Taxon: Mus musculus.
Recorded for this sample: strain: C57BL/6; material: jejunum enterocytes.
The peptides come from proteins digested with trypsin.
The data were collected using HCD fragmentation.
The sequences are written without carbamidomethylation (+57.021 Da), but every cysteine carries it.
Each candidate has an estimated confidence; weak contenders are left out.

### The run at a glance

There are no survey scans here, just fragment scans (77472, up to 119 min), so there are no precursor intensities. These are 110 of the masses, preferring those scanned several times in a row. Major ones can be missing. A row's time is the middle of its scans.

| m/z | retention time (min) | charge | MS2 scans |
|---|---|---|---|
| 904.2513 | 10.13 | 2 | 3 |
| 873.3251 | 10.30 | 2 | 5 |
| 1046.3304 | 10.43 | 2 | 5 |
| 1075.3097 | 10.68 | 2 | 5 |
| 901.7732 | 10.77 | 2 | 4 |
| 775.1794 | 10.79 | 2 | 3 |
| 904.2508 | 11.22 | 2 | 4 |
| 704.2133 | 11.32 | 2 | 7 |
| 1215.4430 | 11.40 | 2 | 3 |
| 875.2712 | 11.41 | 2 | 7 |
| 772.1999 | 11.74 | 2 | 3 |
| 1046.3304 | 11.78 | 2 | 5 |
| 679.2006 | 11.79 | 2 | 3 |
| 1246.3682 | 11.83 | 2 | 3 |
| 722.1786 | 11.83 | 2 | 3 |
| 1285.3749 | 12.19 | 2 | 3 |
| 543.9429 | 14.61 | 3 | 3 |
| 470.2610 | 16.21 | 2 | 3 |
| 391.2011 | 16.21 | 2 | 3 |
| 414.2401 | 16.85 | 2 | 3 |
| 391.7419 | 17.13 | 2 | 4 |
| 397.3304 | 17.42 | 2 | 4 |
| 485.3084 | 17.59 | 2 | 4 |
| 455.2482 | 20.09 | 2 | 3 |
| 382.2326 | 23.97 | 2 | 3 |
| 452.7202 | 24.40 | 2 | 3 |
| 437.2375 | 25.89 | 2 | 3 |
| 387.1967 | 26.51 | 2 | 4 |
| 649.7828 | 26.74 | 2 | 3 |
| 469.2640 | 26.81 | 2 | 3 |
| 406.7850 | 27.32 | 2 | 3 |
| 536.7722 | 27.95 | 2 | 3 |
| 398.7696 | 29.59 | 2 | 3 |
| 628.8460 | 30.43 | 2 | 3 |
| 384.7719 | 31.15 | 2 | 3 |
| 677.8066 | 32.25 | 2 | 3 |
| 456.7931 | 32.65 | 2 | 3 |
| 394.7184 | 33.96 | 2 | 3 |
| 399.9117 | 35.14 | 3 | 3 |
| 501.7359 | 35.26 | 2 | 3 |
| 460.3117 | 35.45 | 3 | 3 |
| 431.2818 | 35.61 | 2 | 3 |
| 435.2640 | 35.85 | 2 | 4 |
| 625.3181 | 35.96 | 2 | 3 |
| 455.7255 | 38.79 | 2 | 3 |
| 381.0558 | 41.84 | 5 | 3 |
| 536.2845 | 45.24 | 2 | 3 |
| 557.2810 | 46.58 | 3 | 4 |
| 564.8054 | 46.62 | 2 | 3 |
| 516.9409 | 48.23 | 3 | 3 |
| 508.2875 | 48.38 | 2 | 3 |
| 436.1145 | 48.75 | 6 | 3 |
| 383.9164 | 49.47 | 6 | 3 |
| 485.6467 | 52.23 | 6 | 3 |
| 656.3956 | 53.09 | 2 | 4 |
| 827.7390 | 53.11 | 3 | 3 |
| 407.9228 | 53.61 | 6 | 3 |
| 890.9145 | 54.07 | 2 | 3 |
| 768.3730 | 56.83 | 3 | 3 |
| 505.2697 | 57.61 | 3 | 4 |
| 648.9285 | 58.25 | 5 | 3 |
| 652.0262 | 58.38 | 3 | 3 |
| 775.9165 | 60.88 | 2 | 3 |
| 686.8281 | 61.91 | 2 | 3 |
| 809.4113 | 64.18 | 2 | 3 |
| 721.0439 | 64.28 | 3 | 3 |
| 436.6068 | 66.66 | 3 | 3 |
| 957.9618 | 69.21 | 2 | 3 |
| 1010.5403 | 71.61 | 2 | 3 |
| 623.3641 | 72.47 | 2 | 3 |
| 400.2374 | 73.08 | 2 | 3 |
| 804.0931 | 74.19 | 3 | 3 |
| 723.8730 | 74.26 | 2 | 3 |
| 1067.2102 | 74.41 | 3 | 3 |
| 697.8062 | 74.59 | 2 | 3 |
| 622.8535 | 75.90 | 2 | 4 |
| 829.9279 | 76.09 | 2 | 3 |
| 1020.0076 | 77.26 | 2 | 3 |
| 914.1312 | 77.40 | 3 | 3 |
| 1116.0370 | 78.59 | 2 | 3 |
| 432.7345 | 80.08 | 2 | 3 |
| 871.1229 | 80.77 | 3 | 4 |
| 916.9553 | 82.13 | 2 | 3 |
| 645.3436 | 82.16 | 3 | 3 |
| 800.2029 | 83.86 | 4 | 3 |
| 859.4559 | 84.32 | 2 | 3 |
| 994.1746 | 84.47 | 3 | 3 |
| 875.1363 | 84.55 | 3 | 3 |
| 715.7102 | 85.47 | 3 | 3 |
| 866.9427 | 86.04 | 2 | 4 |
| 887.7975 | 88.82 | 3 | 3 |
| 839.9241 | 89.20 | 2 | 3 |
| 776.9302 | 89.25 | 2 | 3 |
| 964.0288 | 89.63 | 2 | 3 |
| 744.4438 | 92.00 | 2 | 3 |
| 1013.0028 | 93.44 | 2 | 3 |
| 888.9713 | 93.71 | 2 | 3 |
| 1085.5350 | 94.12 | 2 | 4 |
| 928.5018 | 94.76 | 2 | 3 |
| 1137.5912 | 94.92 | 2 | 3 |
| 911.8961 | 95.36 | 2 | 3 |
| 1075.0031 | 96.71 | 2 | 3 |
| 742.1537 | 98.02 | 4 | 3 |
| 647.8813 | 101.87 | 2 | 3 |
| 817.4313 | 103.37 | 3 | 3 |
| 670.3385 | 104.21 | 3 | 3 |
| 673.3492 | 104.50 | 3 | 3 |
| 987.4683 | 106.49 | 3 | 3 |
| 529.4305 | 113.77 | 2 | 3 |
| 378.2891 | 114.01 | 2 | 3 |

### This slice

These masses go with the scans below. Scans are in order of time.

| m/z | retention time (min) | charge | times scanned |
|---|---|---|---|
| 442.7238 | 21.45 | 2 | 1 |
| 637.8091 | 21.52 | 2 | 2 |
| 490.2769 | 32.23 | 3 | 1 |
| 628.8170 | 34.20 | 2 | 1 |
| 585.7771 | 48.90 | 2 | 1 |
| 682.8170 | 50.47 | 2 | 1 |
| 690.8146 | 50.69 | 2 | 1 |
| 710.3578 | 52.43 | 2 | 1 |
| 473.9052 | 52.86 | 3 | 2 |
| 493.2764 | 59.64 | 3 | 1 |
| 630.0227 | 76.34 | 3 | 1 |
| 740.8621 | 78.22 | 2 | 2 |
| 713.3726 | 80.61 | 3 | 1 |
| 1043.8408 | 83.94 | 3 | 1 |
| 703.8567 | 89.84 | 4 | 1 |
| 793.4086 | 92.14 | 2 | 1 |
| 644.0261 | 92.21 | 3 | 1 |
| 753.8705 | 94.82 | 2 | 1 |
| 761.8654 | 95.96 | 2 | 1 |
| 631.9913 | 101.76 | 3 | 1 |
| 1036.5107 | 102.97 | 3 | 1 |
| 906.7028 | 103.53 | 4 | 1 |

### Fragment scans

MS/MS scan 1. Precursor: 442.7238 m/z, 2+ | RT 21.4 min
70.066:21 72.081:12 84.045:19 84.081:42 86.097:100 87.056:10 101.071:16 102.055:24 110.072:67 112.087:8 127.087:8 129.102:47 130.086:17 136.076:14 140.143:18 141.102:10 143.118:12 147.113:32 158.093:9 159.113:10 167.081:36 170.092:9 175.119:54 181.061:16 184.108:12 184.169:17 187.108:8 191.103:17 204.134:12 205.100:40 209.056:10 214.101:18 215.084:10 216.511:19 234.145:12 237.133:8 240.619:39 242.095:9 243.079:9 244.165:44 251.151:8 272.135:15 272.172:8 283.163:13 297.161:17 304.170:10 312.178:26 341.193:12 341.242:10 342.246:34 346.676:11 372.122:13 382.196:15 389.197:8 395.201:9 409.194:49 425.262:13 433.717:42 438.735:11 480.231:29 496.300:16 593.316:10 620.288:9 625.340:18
Candidate peptides: {"QMEALHR": "98%"}
Fragment assignments:
* 175.119 = y1+
* 312.178 = y2+
* 425.262 = y3+
* 496.300 = y4+
* 625.340 = y5+
* 158.093 = y1-NH3+
* 304.170 = y5-H2O++
* 242.095 = b2-H2O+
* 243.079 = b2-NH3+
* 372.122 = b3-NH3+
* 101.071 = a1+
* 433.717 = prec-H2O++
* 84.045 = imm E-H2O
* 86.097 = imm L/I
* 102.055 = imm E
* 110.072 = imm H
* 112.087 = imm R-NH3
Likely interfering peptide: RDHALLEEQSK, 3+, precursor 442.57. Ions: y1+ 147.113, y2+ 234.145, b2+ 272.135, b3+ 409.194, b4+ 480.231, b5+ 593.316, y5+ 620.288

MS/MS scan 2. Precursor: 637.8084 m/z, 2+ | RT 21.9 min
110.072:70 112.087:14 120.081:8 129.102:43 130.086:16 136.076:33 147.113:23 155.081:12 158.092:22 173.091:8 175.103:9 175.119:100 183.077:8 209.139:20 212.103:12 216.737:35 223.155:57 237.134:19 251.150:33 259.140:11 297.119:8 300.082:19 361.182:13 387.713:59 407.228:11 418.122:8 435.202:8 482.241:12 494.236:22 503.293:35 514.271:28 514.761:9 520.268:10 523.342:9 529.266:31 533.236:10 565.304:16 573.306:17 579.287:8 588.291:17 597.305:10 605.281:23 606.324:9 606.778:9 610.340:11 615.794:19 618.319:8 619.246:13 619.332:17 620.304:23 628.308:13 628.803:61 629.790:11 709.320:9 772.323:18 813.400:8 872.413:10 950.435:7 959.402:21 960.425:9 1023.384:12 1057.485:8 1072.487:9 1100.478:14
Candidate peptides: {"[Acetyl]-GTNADRDNLTR": "85%"}
Fragment assignments:
* 175.119 = y1+
* 503.293 = y4+
* 618.319 = y5+
* 387.713 = y6++
* 588.291 = y10++
* 772.323 = b7+
* 158.092 = y1-NH3+
* 259.140 = y2-NH3+
* 872.413 = y7-NH3+
* 579.287 = y10-H2O++
* 183.077 = b2-H2O+
* 297.119 = b3-H2O+
* 173.091 = a2+
* 628.803 = prec-H2O++
* 112.087 = imm R-NH3

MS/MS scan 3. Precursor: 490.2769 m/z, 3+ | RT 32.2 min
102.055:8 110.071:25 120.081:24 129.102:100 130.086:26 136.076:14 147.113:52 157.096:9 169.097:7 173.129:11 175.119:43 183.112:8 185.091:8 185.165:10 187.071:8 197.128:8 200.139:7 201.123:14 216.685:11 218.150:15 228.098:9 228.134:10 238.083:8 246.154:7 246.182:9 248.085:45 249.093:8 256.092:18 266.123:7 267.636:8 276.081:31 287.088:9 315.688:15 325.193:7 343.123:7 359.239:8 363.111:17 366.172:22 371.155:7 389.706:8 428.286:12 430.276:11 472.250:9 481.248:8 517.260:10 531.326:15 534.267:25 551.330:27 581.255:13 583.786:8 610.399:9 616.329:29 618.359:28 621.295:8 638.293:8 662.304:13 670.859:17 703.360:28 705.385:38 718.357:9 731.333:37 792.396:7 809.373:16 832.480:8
Candidate peptides: {"KPATVLKPGDWEK": "90%"}
Fragment assignments:
* 147.113 = y1+
* 731.333 = y6+
* 366.172 = y6++
* 670.859 = y12++
* 610.399 = b6+
* 129.102 = y1-H2O+
* 130.086 = y1-NH3+
* 102.055 = imm E

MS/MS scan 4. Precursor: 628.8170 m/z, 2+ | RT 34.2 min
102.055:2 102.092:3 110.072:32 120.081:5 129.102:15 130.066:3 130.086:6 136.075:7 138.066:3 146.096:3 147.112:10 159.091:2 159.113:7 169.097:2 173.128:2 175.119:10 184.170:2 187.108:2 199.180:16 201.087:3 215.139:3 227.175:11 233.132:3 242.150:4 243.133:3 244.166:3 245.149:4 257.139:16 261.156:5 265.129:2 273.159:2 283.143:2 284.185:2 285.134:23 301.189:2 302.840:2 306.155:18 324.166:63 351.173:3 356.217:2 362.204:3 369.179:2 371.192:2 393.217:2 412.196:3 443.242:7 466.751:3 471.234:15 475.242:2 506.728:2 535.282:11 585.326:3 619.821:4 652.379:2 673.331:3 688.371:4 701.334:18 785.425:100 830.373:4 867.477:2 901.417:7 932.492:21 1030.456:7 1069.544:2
Candidate peptides: {"LLEAEPEYHR": "99%"}
Fragment assignments:
* 175.119 = y1+
* 475.242 = y3+
* 701.334 = y5+
* 351.173 = y5++
* 830.373 = y6+
* 901.417 = y7+
* 1030.456 = y8+
* 227.175 = b2+
* 356.217 = b3+
* 506.728 = y8-H2O++
* 199.180 = a2+
* 102.055 = imm E
* 110.072 = imm H
* 136.075 = imm Y
Likely interfering peptide: SVHFPGQAVGTR, 2+, precursor 628.33. Ions: b2+ 187.108, b3+ 324.166, b4+ 471.234, y7+ 688.371, y8+ 785.425, y9+ 932.492

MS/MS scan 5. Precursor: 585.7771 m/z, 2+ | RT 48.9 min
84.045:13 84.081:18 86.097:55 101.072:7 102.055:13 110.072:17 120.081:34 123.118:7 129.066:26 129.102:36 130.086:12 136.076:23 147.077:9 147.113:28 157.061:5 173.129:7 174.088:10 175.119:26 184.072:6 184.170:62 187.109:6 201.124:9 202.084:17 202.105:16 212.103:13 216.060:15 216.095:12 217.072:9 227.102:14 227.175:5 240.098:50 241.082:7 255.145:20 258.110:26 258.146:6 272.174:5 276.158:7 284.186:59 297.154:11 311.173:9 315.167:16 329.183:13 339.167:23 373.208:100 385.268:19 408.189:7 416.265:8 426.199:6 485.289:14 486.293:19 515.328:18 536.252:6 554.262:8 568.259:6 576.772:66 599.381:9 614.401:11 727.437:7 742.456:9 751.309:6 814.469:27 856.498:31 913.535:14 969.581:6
Candidate peptides: not identified

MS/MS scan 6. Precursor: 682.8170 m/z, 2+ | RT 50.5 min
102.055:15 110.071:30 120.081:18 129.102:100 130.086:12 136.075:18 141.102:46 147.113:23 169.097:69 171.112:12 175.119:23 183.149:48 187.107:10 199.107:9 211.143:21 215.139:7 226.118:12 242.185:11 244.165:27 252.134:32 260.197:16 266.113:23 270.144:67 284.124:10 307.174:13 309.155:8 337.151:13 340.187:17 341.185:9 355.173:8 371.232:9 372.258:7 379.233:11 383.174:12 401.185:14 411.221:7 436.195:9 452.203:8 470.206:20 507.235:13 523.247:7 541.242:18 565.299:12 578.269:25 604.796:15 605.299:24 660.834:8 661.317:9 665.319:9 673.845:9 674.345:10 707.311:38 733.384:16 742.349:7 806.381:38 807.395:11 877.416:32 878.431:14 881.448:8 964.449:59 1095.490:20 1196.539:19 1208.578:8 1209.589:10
Candidate peptides: {"[Delta:H(2)C(2)]-AATMSAVEAATCR": "85%"}
Fragment assignments:
* 175.119 = y1+
* 436.195 = y3+
* 507.235 = y4+
* 578.269 = y5+
* 707.311 = y6+
* 806.381 = y7+
* 877.416 = y8+
* 964.449 = y9+
* 1095.490 = y10+
* 1196.539 = y11+
* 169.097 = b2+
* 270.144 = b3+
* 401.185 = b4+
* 252.134 = b3-H2O+
* 383.174 = b4-H2O+
* 470.206 = b5-H2O+
* 541.242 = b6-H2O+
* 141.102 = a2+
* 171.112 = internal AV
* 102.055 = imm E

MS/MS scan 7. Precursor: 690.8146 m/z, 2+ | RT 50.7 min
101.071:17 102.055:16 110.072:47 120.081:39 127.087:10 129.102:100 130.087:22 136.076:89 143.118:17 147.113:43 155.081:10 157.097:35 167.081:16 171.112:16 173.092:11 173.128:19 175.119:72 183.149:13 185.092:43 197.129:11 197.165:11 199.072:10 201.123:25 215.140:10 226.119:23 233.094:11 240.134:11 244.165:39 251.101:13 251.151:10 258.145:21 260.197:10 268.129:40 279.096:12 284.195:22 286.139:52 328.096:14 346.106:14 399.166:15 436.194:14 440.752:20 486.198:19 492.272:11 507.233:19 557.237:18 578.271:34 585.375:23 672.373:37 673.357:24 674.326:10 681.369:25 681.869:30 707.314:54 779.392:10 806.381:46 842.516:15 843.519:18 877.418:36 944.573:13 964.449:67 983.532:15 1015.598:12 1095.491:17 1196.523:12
Against scan 6, this peptide measures about 16.00 Da heavier. Recurring here: that scan's y3+, y4+, y5+, y6+, y7+, y8+, y9+ and y10+. Moved by the same mass: scan 6's b2+ to 185.092, b3+ to 286.139.
Candidate peptides: {"[Acetyl]-AATMSAVEAATCR": "85%"}
Fragment assignments:
* 175.119 = y1+
* 436.194 = y3+
* 507.233 = y4+
* 578.271 = y5+
* 707.314 = y6+
* 806.381 = y7+
* 877.418 = y8+
* 964.449 = y9+
* 1095.491 = y10+
* 185.092 = b2+
* 286.139 = b3+
* 167.081 = b2-H2O+
* 268.129 = b3-H2O+
* 399.166 = b4-H2O+
* 486.198 = b5-H2O+
* 557.237 = b6-H2O+
* 157.097 = a2+
* 258.145 = a3+
* 102.055 = imm E

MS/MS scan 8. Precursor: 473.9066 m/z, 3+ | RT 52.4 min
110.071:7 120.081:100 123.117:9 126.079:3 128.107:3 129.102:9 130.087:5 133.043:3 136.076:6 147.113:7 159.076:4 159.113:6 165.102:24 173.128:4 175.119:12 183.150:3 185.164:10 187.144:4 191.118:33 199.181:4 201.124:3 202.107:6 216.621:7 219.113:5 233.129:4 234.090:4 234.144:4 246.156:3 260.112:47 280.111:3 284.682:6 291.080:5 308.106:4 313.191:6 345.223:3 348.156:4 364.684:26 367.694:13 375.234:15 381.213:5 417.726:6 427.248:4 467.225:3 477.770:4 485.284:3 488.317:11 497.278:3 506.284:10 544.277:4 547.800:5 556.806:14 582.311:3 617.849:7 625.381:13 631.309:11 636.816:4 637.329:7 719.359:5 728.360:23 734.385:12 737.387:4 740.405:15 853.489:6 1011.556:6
Candidate peptides: {"FCTGTLDHISIR": "99%"}
Fragment assignments:
* 175.119 = y1+
* 375.234 = y3+
* 488.317 = y4+
* 625.381 = y5+
* 313.191 = y5++
* 740.405 = y6+
* 853.489 = y7+
* 427.248 = y7++
* 477.770 = y8++
* 1011.556 = y9+
* 506.284 = y9++
* 556.806 = y10++
* 636.816 = y11++
* 308.106 = b2+
* 497.278 = y9-H2O++
* 547.800 = y10-H2O++
* 280.111 = a2+
* 467.225 = internal TLDH
* 110.071 = imm H
* 120.081 = imm F
* 133.043 = imm C(cam)
Likely interfering peptide: AFPSYFSK, 2+, precursor 473.74. Ions: y1+ 147.113, b2+ 219.113, y2+ 234.144, y3+ 381.213, y4+ 544.277, y5+ 631.309, y6+ 728.360

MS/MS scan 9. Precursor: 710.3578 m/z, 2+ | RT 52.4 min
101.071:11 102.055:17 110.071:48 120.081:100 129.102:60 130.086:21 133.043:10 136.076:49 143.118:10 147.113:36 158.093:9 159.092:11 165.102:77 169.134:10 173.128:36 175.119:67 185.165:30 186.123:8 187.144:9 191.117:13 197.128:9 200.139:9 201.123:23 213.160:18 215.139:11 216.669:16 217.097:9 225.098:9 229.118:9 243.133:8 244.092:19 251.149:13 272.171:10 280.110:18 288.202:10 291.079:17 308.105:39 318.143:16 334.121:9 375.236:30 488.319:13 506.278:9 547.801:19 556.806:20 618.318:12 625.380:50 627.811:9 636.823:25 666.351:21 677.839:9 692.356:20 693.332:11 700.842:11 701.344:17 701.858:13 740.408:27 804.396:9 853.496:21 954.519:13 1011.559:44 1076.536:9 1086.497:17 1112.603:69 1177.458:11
Same neutral mass as scan 8, in a different charge state and at about the same time. The peaks in common include that scan's y4+, y5+, y6+, y7+, y9+, y9++, y10++ and y11++.
Candidate peptides: {"FCTGTLDHISIR": "99%"}
Fragment assignments:
* 175.119 = y1+
* 288.202 = y2+
* 375.236 = y3+
* 488.319 = y4+
* 625.380 = y5+
* 740.408 = y6+
* 853.496 = y7+
* 1011.559 = y9+
* 506.278 = y9++
* 1112.603 = y10+
* 556.806 = y10++
* 636.823 = y11++
* 308.105 = b2+
* 158.093 = y1-NH3+
* 547.801 = y10-H2O++
* 627.811 = y11-H2O++
* 280.110 = a2+
* 701.344 = prec-H2O++
* 173.128 = internal IS-CO
* 187.144 = internal TL-CO
* 197.128 = internal TL-H2O
* 201.123 = internal IS
* 215.139 = internal TL
* 229.118 = internal LD
* 251.149 = internal HI
* 110.071 = imm H
* 120.081 = imm F
* 133.043 = imm C(cam)

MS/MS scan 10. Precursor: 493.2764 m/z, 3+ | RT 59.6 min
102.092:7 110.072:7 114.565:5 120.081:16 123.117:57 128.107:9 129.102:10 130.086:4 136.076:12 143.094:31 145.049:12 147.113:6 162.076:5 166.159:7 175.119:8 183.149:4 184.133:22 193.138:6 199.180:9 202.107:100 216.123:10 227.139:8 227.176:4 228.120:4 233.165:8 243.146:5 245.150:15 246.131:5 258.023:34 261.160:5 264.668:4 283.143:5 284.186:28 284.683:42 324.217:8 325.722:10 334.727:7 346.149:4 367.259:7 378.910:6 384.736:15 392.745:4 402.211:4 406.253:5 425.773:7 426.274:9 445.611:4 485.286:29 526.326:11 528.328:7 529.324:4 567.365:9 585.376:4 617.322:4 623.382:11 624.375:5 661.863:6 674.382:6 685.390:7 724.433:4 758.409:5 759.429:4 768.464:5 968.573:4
Candidate peptides: unknown

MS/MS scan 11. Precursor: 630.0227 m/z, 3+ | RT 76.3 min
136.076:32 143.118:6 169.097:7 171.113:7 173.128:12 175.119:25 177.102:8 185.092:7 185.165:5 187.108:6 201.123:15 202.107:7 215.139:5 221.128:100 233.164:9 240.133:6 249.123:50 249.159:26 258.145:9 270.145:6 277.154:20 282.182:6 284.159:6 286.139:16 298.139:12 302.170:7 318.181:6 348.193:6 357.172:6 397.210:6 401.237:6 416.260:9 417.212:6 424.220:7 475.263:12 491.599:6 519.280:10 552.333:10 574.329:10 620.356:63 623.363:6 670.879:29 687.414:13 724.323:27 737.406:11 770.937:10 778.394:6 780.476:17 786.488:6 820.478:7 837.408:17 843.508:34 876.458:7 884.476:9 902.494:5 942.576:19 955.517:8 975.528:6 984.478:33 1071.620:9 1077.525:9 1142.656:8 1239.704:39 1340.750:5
Candidate peptides: {"TFVSITPAEVGVLVGKDR": "99%"}
Fragment assignments:
* 175.119 = y1+
* 475.263 = y4+
* 574.329 = y5+
* 687.414 = y6+
* 786.488 = y7+
* 843.508 = y8+
* 942.576 = y9+
* 1071.620 = y10+
* 1142.656 = y11+
* 1239.704 = y12+
* 620.356 = y12++
* 1340.750 = y13+
* 670.879 = y13++
* 770.937 = y15++
* 820.478 = y16++
* 249.123 = b2+
* 348.193 = b3+
* 417.212 = b4-H2O+
* 221.128 = a2+
* 169.097 = internal PA
* 173.128 = internal SI-CO
* 187.108 = internal VS
* 201.123 = internal SI
* 215.139 = internal IT
* 270.145 = internal TPA
* 284.159 = internal SIT-H2O
* 286.139 = internal EVG
* 298.139 = internal PAE
* 302.170 = internal SIT
* 397.210 = internal PAEV
* 401.237 = internal VSIT

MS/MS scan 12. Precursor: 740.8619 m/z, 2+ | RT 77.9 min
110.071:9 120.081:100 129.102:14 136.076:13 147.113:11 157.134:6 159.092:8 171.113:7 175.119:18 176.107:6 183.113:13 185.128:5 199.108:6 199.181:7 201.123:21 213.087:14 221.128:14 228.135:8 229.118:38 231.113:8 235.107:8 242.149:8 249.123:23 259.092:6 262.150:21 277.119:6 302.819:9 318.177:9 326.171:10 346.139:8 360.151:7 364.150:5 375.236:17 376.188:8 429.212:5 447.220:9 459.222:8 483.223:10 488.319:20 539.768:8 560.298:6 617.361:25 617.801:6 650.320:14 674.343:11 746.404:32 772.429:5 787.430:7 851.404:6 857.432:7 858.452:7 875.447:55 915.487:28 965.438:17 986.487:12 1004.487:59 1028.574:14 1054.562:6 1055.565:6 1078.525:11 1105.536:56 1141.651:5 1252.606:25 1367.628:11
Candidate peptides: {"LDFTEEEELLSR": "99%"}
Fragment assignments:
* 175.119 = y1+
* 262.150 = y2+
* 375.236 = y3+
* 488.319 = y4+
* 617.361 = y5+
* 746.404 = y6+
* 875.447 = y7+
* 1004.487 = y8+
* 1105.536 = y9+
* 1252.606 = y10+
* 1367.628 = y11+
* 229.118 = b2+
* 376.188 = b3+
* 857.432 = y7-H2O+
* 986.487 = y8-H2O+
* 617.801 = y10-H2O++
* 459.222 = b4-H2O+
* 201.123 = a2+
* 221.128 = internal FT-CO
* 231.113 = internal FT-H2O
* 249.123 = internal FT
* 259.092 = internal EE
* 346.139 = internal DFT-H2O
* 364.150 = internal DFT
* 120.081 = imm F
Likely interfering peptide: GHLDNISNNLLIGAINIENGK, 3+, precursor 740.40. Ions: y1+ 147.113, y3+ 318.177, y4+ 447.220, y6+ 674.343, y7+ 787.430, b8+ 851.404, y9+ 915.487, b9+ 965.438, y10+ 1028.574, b10+ 1078.525, y11+ 1141.651

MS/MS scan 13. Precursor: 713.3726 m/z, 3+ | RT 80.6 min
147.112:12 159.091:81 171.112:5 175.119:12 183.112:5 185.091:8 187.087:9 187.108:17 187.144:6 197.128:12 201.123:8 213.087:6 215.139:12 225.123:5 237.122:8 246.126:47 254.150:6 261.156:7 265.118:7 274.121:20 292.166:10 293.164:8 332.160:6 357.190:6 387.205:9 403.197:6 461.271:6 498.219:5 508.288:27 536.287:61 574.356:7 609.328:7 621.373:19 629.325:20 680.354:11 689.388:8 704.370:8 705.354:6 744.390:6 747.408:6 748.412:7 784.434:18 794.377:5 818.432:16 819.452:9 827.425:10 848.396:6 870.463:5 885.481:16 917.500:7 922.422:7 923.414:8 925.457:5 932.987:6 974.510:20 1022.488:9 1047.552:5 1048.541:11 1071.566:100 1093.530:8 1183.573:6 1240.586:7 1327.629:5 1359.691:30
Candidate peptides: {"CLLTYKPDVYTYLGIYR": "99%"}
Fragment assignments:
* 175.119 = y1+
* 508.288 = y4+
* 621.373 = y5+
* 784.434 = y6+
* 885.481 = y7+
* 1048.541 = y8+
* 1359.691 = y11+
* 680.354 = y11++
* 744.390 = y12++
* 932.987 = y15++
* 274.121 = b2+
* 387.205 = b3+
* 246.126 = a2+

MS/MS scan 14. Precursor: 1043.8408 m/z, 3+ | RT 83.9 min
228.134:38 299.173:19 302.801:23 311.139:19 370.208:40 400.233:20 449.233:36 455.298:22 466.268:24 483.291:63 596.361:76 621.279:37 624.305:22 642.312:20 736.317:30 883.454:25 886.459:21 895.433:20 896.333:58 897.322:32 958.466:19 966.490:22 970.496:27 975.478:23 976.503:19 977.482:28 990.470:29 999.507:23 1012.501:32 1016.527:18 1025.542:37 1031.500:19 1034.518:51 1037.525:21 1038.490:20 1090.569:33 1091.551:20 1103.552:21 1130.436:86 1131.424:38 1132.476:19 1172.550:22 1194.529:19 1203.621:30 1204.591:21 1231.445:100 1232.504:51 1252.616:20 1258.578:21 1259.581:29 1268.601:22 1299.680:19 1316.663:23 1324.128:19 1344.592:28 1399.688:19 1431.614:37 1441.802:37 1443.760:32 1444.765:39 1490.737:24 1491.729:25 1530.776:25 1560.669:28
Candidate peptides: {"AAINLIQYTKDPIQESLTSFCN[Deamidated]GDTNSK": "90%"}
Fragment assignments:
* 449.233 = y4+
* 621.279 = y6+
* 736.317 = y7+
* 896.333 = y8+
* 1130.436 = y10+
* 1344.592 = y12+
* 1431.614 = y13+
* 1560.669 = y14+
* 1324.128 = y23++
* 370.208 = b4+
* 483.291 = b5+
* 1441.802 = b13+
* 1194.529 = y21-H2O++
* 1258.578 = y22-H2O++
* 466.268 = b5-NH3+
* 455.298 = a5+
* 299.173 = internal AIN

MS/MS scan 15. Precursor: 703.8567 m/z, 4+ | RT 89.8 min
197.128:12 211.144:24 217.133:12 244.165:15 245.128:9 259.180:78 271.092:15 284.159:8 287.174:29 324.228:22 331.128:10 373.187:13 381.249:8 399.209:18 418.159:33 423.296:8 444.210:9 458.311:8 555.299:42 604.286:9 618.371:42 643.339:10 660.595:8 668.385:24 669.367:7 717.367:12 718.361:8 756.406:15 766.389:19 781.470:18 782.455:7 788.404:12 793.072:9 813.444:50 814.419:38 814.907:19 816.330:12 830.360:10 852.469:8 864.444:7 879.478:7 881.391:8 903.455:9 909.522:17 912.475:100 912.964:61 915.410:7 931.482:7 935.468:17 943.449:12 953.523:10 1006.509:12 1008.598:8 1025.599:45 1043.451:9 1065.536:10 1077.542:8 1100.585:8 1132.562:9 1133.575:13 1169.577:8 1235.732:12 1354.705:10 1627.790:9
Candidate peptides: {"SSPFQLFGSPHGEDLLFTDAAHGLLR": "90%"}
Fragment assignments:
* 458.311 = y4+
* 852.469 = y8+
* 953.523 = y9+
* 1100.585 = y10+
* 814.419 = y15++
* 931.482 = y17++
* 718.361 = y20+++
* 1133.575 = y21++

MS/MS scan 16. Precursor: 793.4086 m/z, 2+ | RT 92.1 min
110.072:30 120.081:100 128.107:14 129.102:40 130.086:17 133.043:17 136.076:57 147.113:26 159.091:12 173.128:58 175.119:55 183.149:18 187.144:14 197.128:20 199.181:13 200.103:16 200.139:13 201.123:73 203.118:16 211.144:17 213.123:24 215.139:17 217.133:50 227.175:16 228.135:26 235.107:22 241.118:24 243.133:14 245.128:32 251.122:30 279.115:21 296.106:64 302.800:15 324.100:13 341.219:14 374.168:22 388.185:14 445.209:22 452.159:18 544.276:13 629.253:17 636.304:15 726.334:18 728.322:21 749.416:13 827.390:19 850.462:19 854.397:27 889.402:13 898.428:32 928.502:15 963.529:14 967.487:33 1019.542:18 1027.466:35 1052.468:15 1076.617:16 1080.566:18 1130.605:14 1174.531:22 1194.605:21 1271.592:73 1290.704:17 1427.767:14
Candidate peptides: {"FMINLLQTFSSER": "90%"}
Fragment assignments:
* 175.119 = y1+
* 726.334 = y6+
* 854.397 = y7+
* 967.487 = y8+
* 1080.566 = y9+
* 1194.605 = y10+
* 279.115 = b2+
* 374.168 = y3-NH3+
* 251.122 = a2+
* 341.219 = internal INL
* 120.081 = imm F
Likely interfering peptide: SILPFEAVVCMYR, 2+, precursor 792.90. Ions: b2+ 201.123, y4+ 629.253, y5+ 728.322, y6+ 827.390, y7+ 898.428, y8+ 1027.466, y9+ 1174.531, y10+ 1271.592

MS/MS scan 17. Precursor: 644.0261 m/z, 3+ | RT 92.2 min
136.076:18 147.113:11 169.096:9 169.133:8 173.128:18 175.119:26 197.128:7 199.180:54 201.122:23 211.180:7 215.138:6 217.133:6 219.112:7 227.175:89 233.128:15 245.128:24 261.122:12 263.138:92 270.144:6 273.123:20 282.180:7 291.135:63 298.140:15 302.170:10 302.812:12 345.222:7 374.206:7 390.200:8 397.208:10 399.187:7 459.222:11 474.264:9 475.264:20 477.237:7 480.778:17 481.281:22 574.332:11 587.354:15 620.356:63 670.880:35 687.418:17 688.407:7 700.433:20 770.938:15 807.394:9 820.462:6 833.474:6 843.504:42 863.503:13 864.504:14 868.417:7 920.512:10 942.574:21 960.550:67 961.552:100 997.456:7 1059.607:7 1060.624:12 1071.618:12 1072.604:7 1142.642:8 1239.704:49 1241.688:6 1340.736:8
Against scan 11, this peptide measures about 42.01 Da heavier. The peaks in common include that scan's y10+, y11+, y12+, y12++, y13+, y13++, y15++ and y16++. Shifted by that mass: that scan's b2+ to 291.135, b3+ to 390.200.
Candidate peptides: {"[Acetyl]-TFVSITPAEVGVLVGKDR": "80%"}
Fragment assignments:
* 175.119 = y1+
* 475.264 = y4+
* 574.332 = y5+
* 687.418 = y6+
* 843.504 = y8+
* 942.574 = y9+
* 1071.618 = y10+
* 1142.642 = y11+
* 1239.704 = y12+
* 620.356 = y12++
* 1340.736 = y13+
* 670.880 = y13++
* 770.938 = y15++
* 820.462 = y16++
* 291.135 = b2+
* 390.200 = b3+
* 477.237 = b4+
* 273.123 = b2-H2O+
* 459.222 = b4-H2O+
* 263.138 = a2+
* 169.096 = internal PA
* 173.128 = internal SI-CO
* 197.128 = internal IT-H2O
* 201.122 = internal SI
* 215.138 = internal IT
* 270.144 = internal TPA
* 298.140 = internal PAE
* 302.170 = internal SIT
* 397.208 = internal PAEV
* 399.187 = internal TPAE

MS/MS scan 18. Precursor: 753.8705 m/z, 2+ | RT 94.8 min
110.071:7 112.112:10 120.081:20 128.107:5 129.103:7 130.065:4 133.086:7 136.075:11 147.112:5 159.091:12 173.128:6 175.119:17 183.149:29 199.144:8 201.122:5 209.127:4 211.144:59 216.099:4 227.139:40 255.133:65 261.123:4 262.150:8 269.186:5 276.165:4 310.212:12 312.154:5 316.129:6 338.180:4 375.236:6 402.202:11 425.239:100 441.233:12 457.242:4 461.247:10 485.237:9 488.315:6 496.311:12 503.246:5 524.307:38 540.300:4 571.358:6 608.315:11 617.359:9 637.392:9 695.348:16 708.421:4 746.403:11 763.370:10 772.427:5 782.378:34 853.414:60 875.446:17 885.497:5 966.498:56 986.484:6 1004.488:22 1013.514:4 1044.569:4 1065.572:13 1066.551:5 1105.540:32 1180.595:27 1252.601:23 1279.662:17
Against scan 12, this peptide measures about 26.02 Da heavier. Recurring here: scan 12's y3+, y4+, y5+, y6+, y7+, y8+, y9+ and y10+. Shifted by that mass: that scan's b2+ to 255.133, b3+ to 402.202.
Candidate peptides: {"[Delta:H(2)C(2)]-LDFTEEEELLSR": "80%"}
Fragment assignments:
* 175.119 = y1+
* 262.150 = y2+
* 375.236 = y3+
* 488.315 = y4+
* 617.359 = y5+
* 746.403 = y6+
* 875.446 = y7+
* 1004.488 = y8+
* 1105.540 = y9+
* 1252.601 = y10+
* 255.133 = b2+
* 402.202 = b3+
* 503.246 = b4+
* 986.484 = y8-H2O+
* 485.237 = b4-H2O+
* 112.112 = a1+
* 227.139 = a2+
* 120.081 = imm F

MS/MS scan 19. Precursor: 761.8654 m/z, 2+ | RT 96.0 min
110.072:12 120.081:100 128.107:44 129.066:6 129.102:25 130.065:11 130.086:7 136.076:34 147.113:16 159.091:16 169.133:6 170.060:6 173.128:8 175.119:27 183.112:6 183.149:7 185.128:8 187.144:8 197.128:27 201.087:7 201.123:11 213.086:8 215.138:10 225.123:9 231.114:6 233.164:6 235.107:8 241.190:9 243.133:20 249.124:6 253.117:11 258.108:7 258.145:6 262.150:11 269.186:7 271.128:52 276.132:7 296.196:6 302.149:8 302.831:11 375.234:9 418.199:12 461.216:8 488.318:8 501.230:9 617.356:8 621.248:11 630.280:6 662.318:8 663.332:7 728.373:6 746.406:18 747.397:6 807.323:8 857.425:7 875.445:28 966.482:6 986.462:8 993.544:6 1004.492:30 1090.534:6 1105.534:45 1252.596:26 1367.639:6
Compared with scan 12, the neutral mass is about 42.01 Da heavier. Shared peaks include scan 12's y4+, y5+, y6+, y7+, y8+, y9+, y10+ and y11+. Shifted by that mass: scan 12's b2+ to 271.128, b3+ to 418.199.
Candidate peptides: {"[Acetyl]-LDFTEEEELLSR": "85%"}
Fragment assignments:
* 175.119 = y1+
* 262.150 = y2+
* 375.234 = y3+
* 488.318 = y4+
* 617.356 = y5+
* 746.406 = y6+
* 875.445 = y7+
* 1004.492 = y8+
* 1105.534 = y9+
* 1252.596 = y10+
* 1367.639 = y11+
* 271.128 = b2+
* 418.199 = b3+
* 857.425 = y7-H2O+
* 986.462 = y8-H2O+
* 253.117 = b2-H2O+
* 501.230 = b4-H2O+
* 630.280 = b5-H2O+
* 128.107 = a1+
* 243.133 = a2+
* 173.128 = internal LS-CO
* 183.112 = internal LS-H2O
* 201.123 = internal LS
* 231.114 = internal FT-H2O
* 249.124 = internal FT
* 120.081 = imm F

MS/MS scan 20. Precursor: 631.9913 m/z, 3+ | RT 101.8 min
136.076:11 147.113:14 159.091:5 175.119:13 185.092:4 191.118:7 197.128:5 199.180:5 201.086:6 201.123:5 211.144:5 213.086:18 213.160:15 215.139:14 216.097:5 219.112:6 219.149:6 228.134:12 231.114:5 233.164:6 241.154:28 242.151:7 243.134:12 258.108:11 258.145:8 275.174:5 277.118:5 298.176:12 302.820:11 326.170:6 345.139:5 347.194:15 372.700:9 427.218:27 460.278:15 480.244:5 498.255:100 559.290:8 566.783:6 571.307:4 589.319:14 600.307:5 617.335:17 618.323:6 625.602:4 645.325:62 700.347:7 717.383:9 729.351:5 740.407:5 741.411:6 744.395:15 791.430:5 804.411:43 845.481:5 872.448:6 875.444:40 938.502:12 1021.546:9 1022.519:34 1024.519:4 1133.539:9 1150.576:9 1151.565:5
Candidate peptides: {"[Delta:H(2)C(2)]-ITGEAFVQFASQELAEK": "80%"}
Fragment assignments:
* 147.113 = y1+
* 347.194 = y3+
* 460.278 = y4+
* 589.319 = y5+
* 717.383 = y6+
* 804.411 = y7+
* 875.444 = y8+
* 1022.519 = y9+
* 1150.576 = y10+
* 241.154 = b2+
* 298.176 = b3+
* 427.218 = b4+
* 498.255 = b5+
* 645.325 = b6+
* 744.395 = b7+
* 872.448 = b8+
* 258.145 = y2-H2O+
* 571.307 = y5-H2O+
* 700.347 = y6-NH3+
* 1133.539 = y10-NH3+
* 566.783 = y10-H2O++
* 480.244 = b5-H2O+
* 213.160 = a2+
* 191.118 = internal AF-CO
* 201.086 = internal EA
* 215.139 = internal EL-CO
* 216.097 = internal SQ
* 219.112 = internal AF
* 228.134 = internal VQ
* 243.134 = internal EL
* 258.108 = internal QE
* 345.139 = internal SQE

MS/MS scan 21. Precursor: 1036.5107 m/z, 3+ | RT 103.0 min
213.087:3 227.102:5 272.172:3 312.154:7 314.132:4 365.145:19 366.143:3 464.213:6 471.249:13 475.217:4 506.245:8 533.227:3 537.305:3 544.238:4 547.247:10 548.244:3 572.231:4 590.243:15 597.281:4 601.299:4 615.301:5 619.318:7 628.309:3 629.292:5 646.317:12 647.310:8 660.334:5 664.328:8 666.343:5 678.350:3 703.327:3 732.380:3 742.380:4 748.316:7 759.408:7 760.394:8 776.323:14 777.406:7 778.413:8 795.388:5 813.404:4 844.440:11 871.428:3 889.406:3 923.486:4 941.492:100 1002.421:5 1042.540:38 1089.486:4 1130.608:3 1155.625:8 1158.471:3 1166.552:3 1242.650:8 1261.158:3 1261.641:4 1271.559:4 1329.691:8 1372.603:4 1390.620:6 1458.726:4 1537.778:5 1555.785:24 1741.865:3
Candidate peptides: {"SNYVSLLPDVYDWPESSLTPPQITEEK": "99%"}
Fragment assignments:
* 506.245 = y4+
* 844.440 = y7+
* 941.492 = y8+
* 471.249 = y8++
* 1042.540 = y9+
* 1155.625 = y10+
* 1242.650 = y11+
* 1329.691 = y12+
* 1458.726 = y13+
* 1555.785 = y14+
* 1741.865 = y15+
* 871.428 = y15++
* 365.145 = b3+
* 464.213 = b4+
* 664.328 = b6+
* 777.406 = b7+
* 923.486 = y8-H2O+
* 1537.778 = y14-H2O+
* 533.227 = b5-H2O+
* 646.317 = b6-H2O+
* 647.310 = b6-NH3+
* 759.408 = b7-H2O+
* 760.394 = b7-NH3+
* 213.087 = internal PD
* 227.102 = internal PE
* 312.154 = internal PDV
* 314.132 = internal PES
* 475.217 = internal PDVY
* 537.305 = internal PPQIT
* 590.243 = internal PDVYD
* 615.301 = internal PESSLT
* 666.343 = internal PPQITE
* 776.323 = internal PDVYDW

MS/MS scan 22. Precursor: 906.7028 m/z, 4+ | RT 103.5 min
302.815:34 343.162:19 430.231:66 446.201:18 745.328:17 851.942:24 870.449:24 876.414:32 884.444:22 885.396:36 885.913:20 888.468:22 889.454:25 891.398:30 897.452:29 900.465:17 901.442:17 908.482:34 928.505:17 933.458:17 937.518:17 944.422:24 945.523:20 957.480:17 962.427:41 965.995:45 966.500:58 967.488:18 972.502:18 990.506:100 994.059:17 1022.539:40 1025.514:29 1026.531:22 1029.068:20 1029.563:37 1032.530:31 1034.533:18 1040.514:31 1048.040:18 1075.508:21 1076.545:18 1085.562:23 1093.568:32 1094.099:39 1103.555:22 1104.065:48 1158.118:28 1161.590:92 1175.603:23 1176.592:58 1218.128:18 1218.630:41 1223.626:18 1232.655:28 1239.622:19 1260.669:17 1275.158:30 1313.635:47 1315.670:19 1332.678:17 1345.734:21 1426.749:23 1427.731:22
Candidate peptides: {"TACTNTLEALNLDYLDLYLIHWPMGFKPGEK": "99%"}
Fragment assignments:
* 430.231 = y4+
* 990.506 = y9+
* 1176.592 = y10+
* 1313.635 = y11+
* 1426.749 = y12+
* 851.942 = y14++
* 908.482 = y15++
* 965.995 = y16++
* 1022.539 = y17++
* 1104.065 = y18++
* 1161.590 = y19++
* 1218.128 = y20++
* 1275.158 = y21++
* 891.398 = b8+
* 962.427 = b9+
* 1075.508 = b10+
* 876.414 = y8-NH3+
* 972.502 = y9-H2O+
* 957.480 = y16-NH3++
* 745.328 = b7-NH3+
* 944.422 = b9-H2O+
* 343.162 = internal NLD
* 966.500 = y16++ isotope
* 1218.630 = y20++ isotope

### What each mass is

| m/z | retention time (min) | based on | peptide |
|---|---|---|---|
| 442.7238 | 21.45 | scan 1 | QMEALHR |
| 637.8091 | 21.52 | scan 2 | [Acetyl]-GTNADRDNLTR |
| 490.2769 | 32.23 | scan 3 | KPATVLKPGDWEK |
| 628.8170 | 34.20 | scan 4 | LLEAEPEYHR |
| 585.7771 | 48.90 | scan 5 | unlabelled |
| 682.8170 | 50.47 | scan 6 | [Delta:H(2)C(2)]-AATMSAVEAATCR |
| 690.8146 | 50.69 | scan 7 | [Acetyl]-AATMSAVEAATCR |
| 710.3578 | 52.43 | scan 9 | FCTGTLDHISIR |
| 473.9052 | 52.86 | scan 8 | FCTGTLDHISIR |
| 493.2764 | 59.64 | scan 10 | unlabelled |
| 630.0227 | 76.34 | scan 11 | TFVSITPAEVGVLVGKDR |
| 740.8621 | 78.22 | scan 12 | LDFTEEEELLSR |
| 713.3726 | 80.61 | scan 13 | CLLTYKPDVYTYLGIYR |
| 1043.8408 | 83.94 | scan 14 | AAINLIQYTKDPIQESLTSFCN[Deamidated]GDTNSK |
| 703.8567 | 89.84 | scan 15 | SSPFQLFGSPHGEDLLFTDAAHGLLR |
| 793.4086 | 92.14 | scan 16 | FMINLLQTFSSER |
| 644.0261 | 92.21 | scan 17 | [Acetyl]-TFVSITPAEVGVLVGKDR (uncertain) |
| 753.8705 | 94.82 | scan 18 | [Delta:H(2)C(2)]-LDFTEEEELLSR (uncertain) |
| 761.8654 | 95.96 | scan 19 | [Acetyl]-LDFTEEEELLSR |
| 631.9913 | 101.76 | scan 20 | [Delta:H(2)C(2)]-ITGEAFVQFASQELAEK (uncertain) |
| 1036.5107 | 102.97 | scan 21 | SNYVSLLPDVYDWPESSLTPPQITEEK |
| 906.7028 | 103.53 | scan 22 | TACTNTLEALNLDYLDLYLIHWPMGFKPGEK |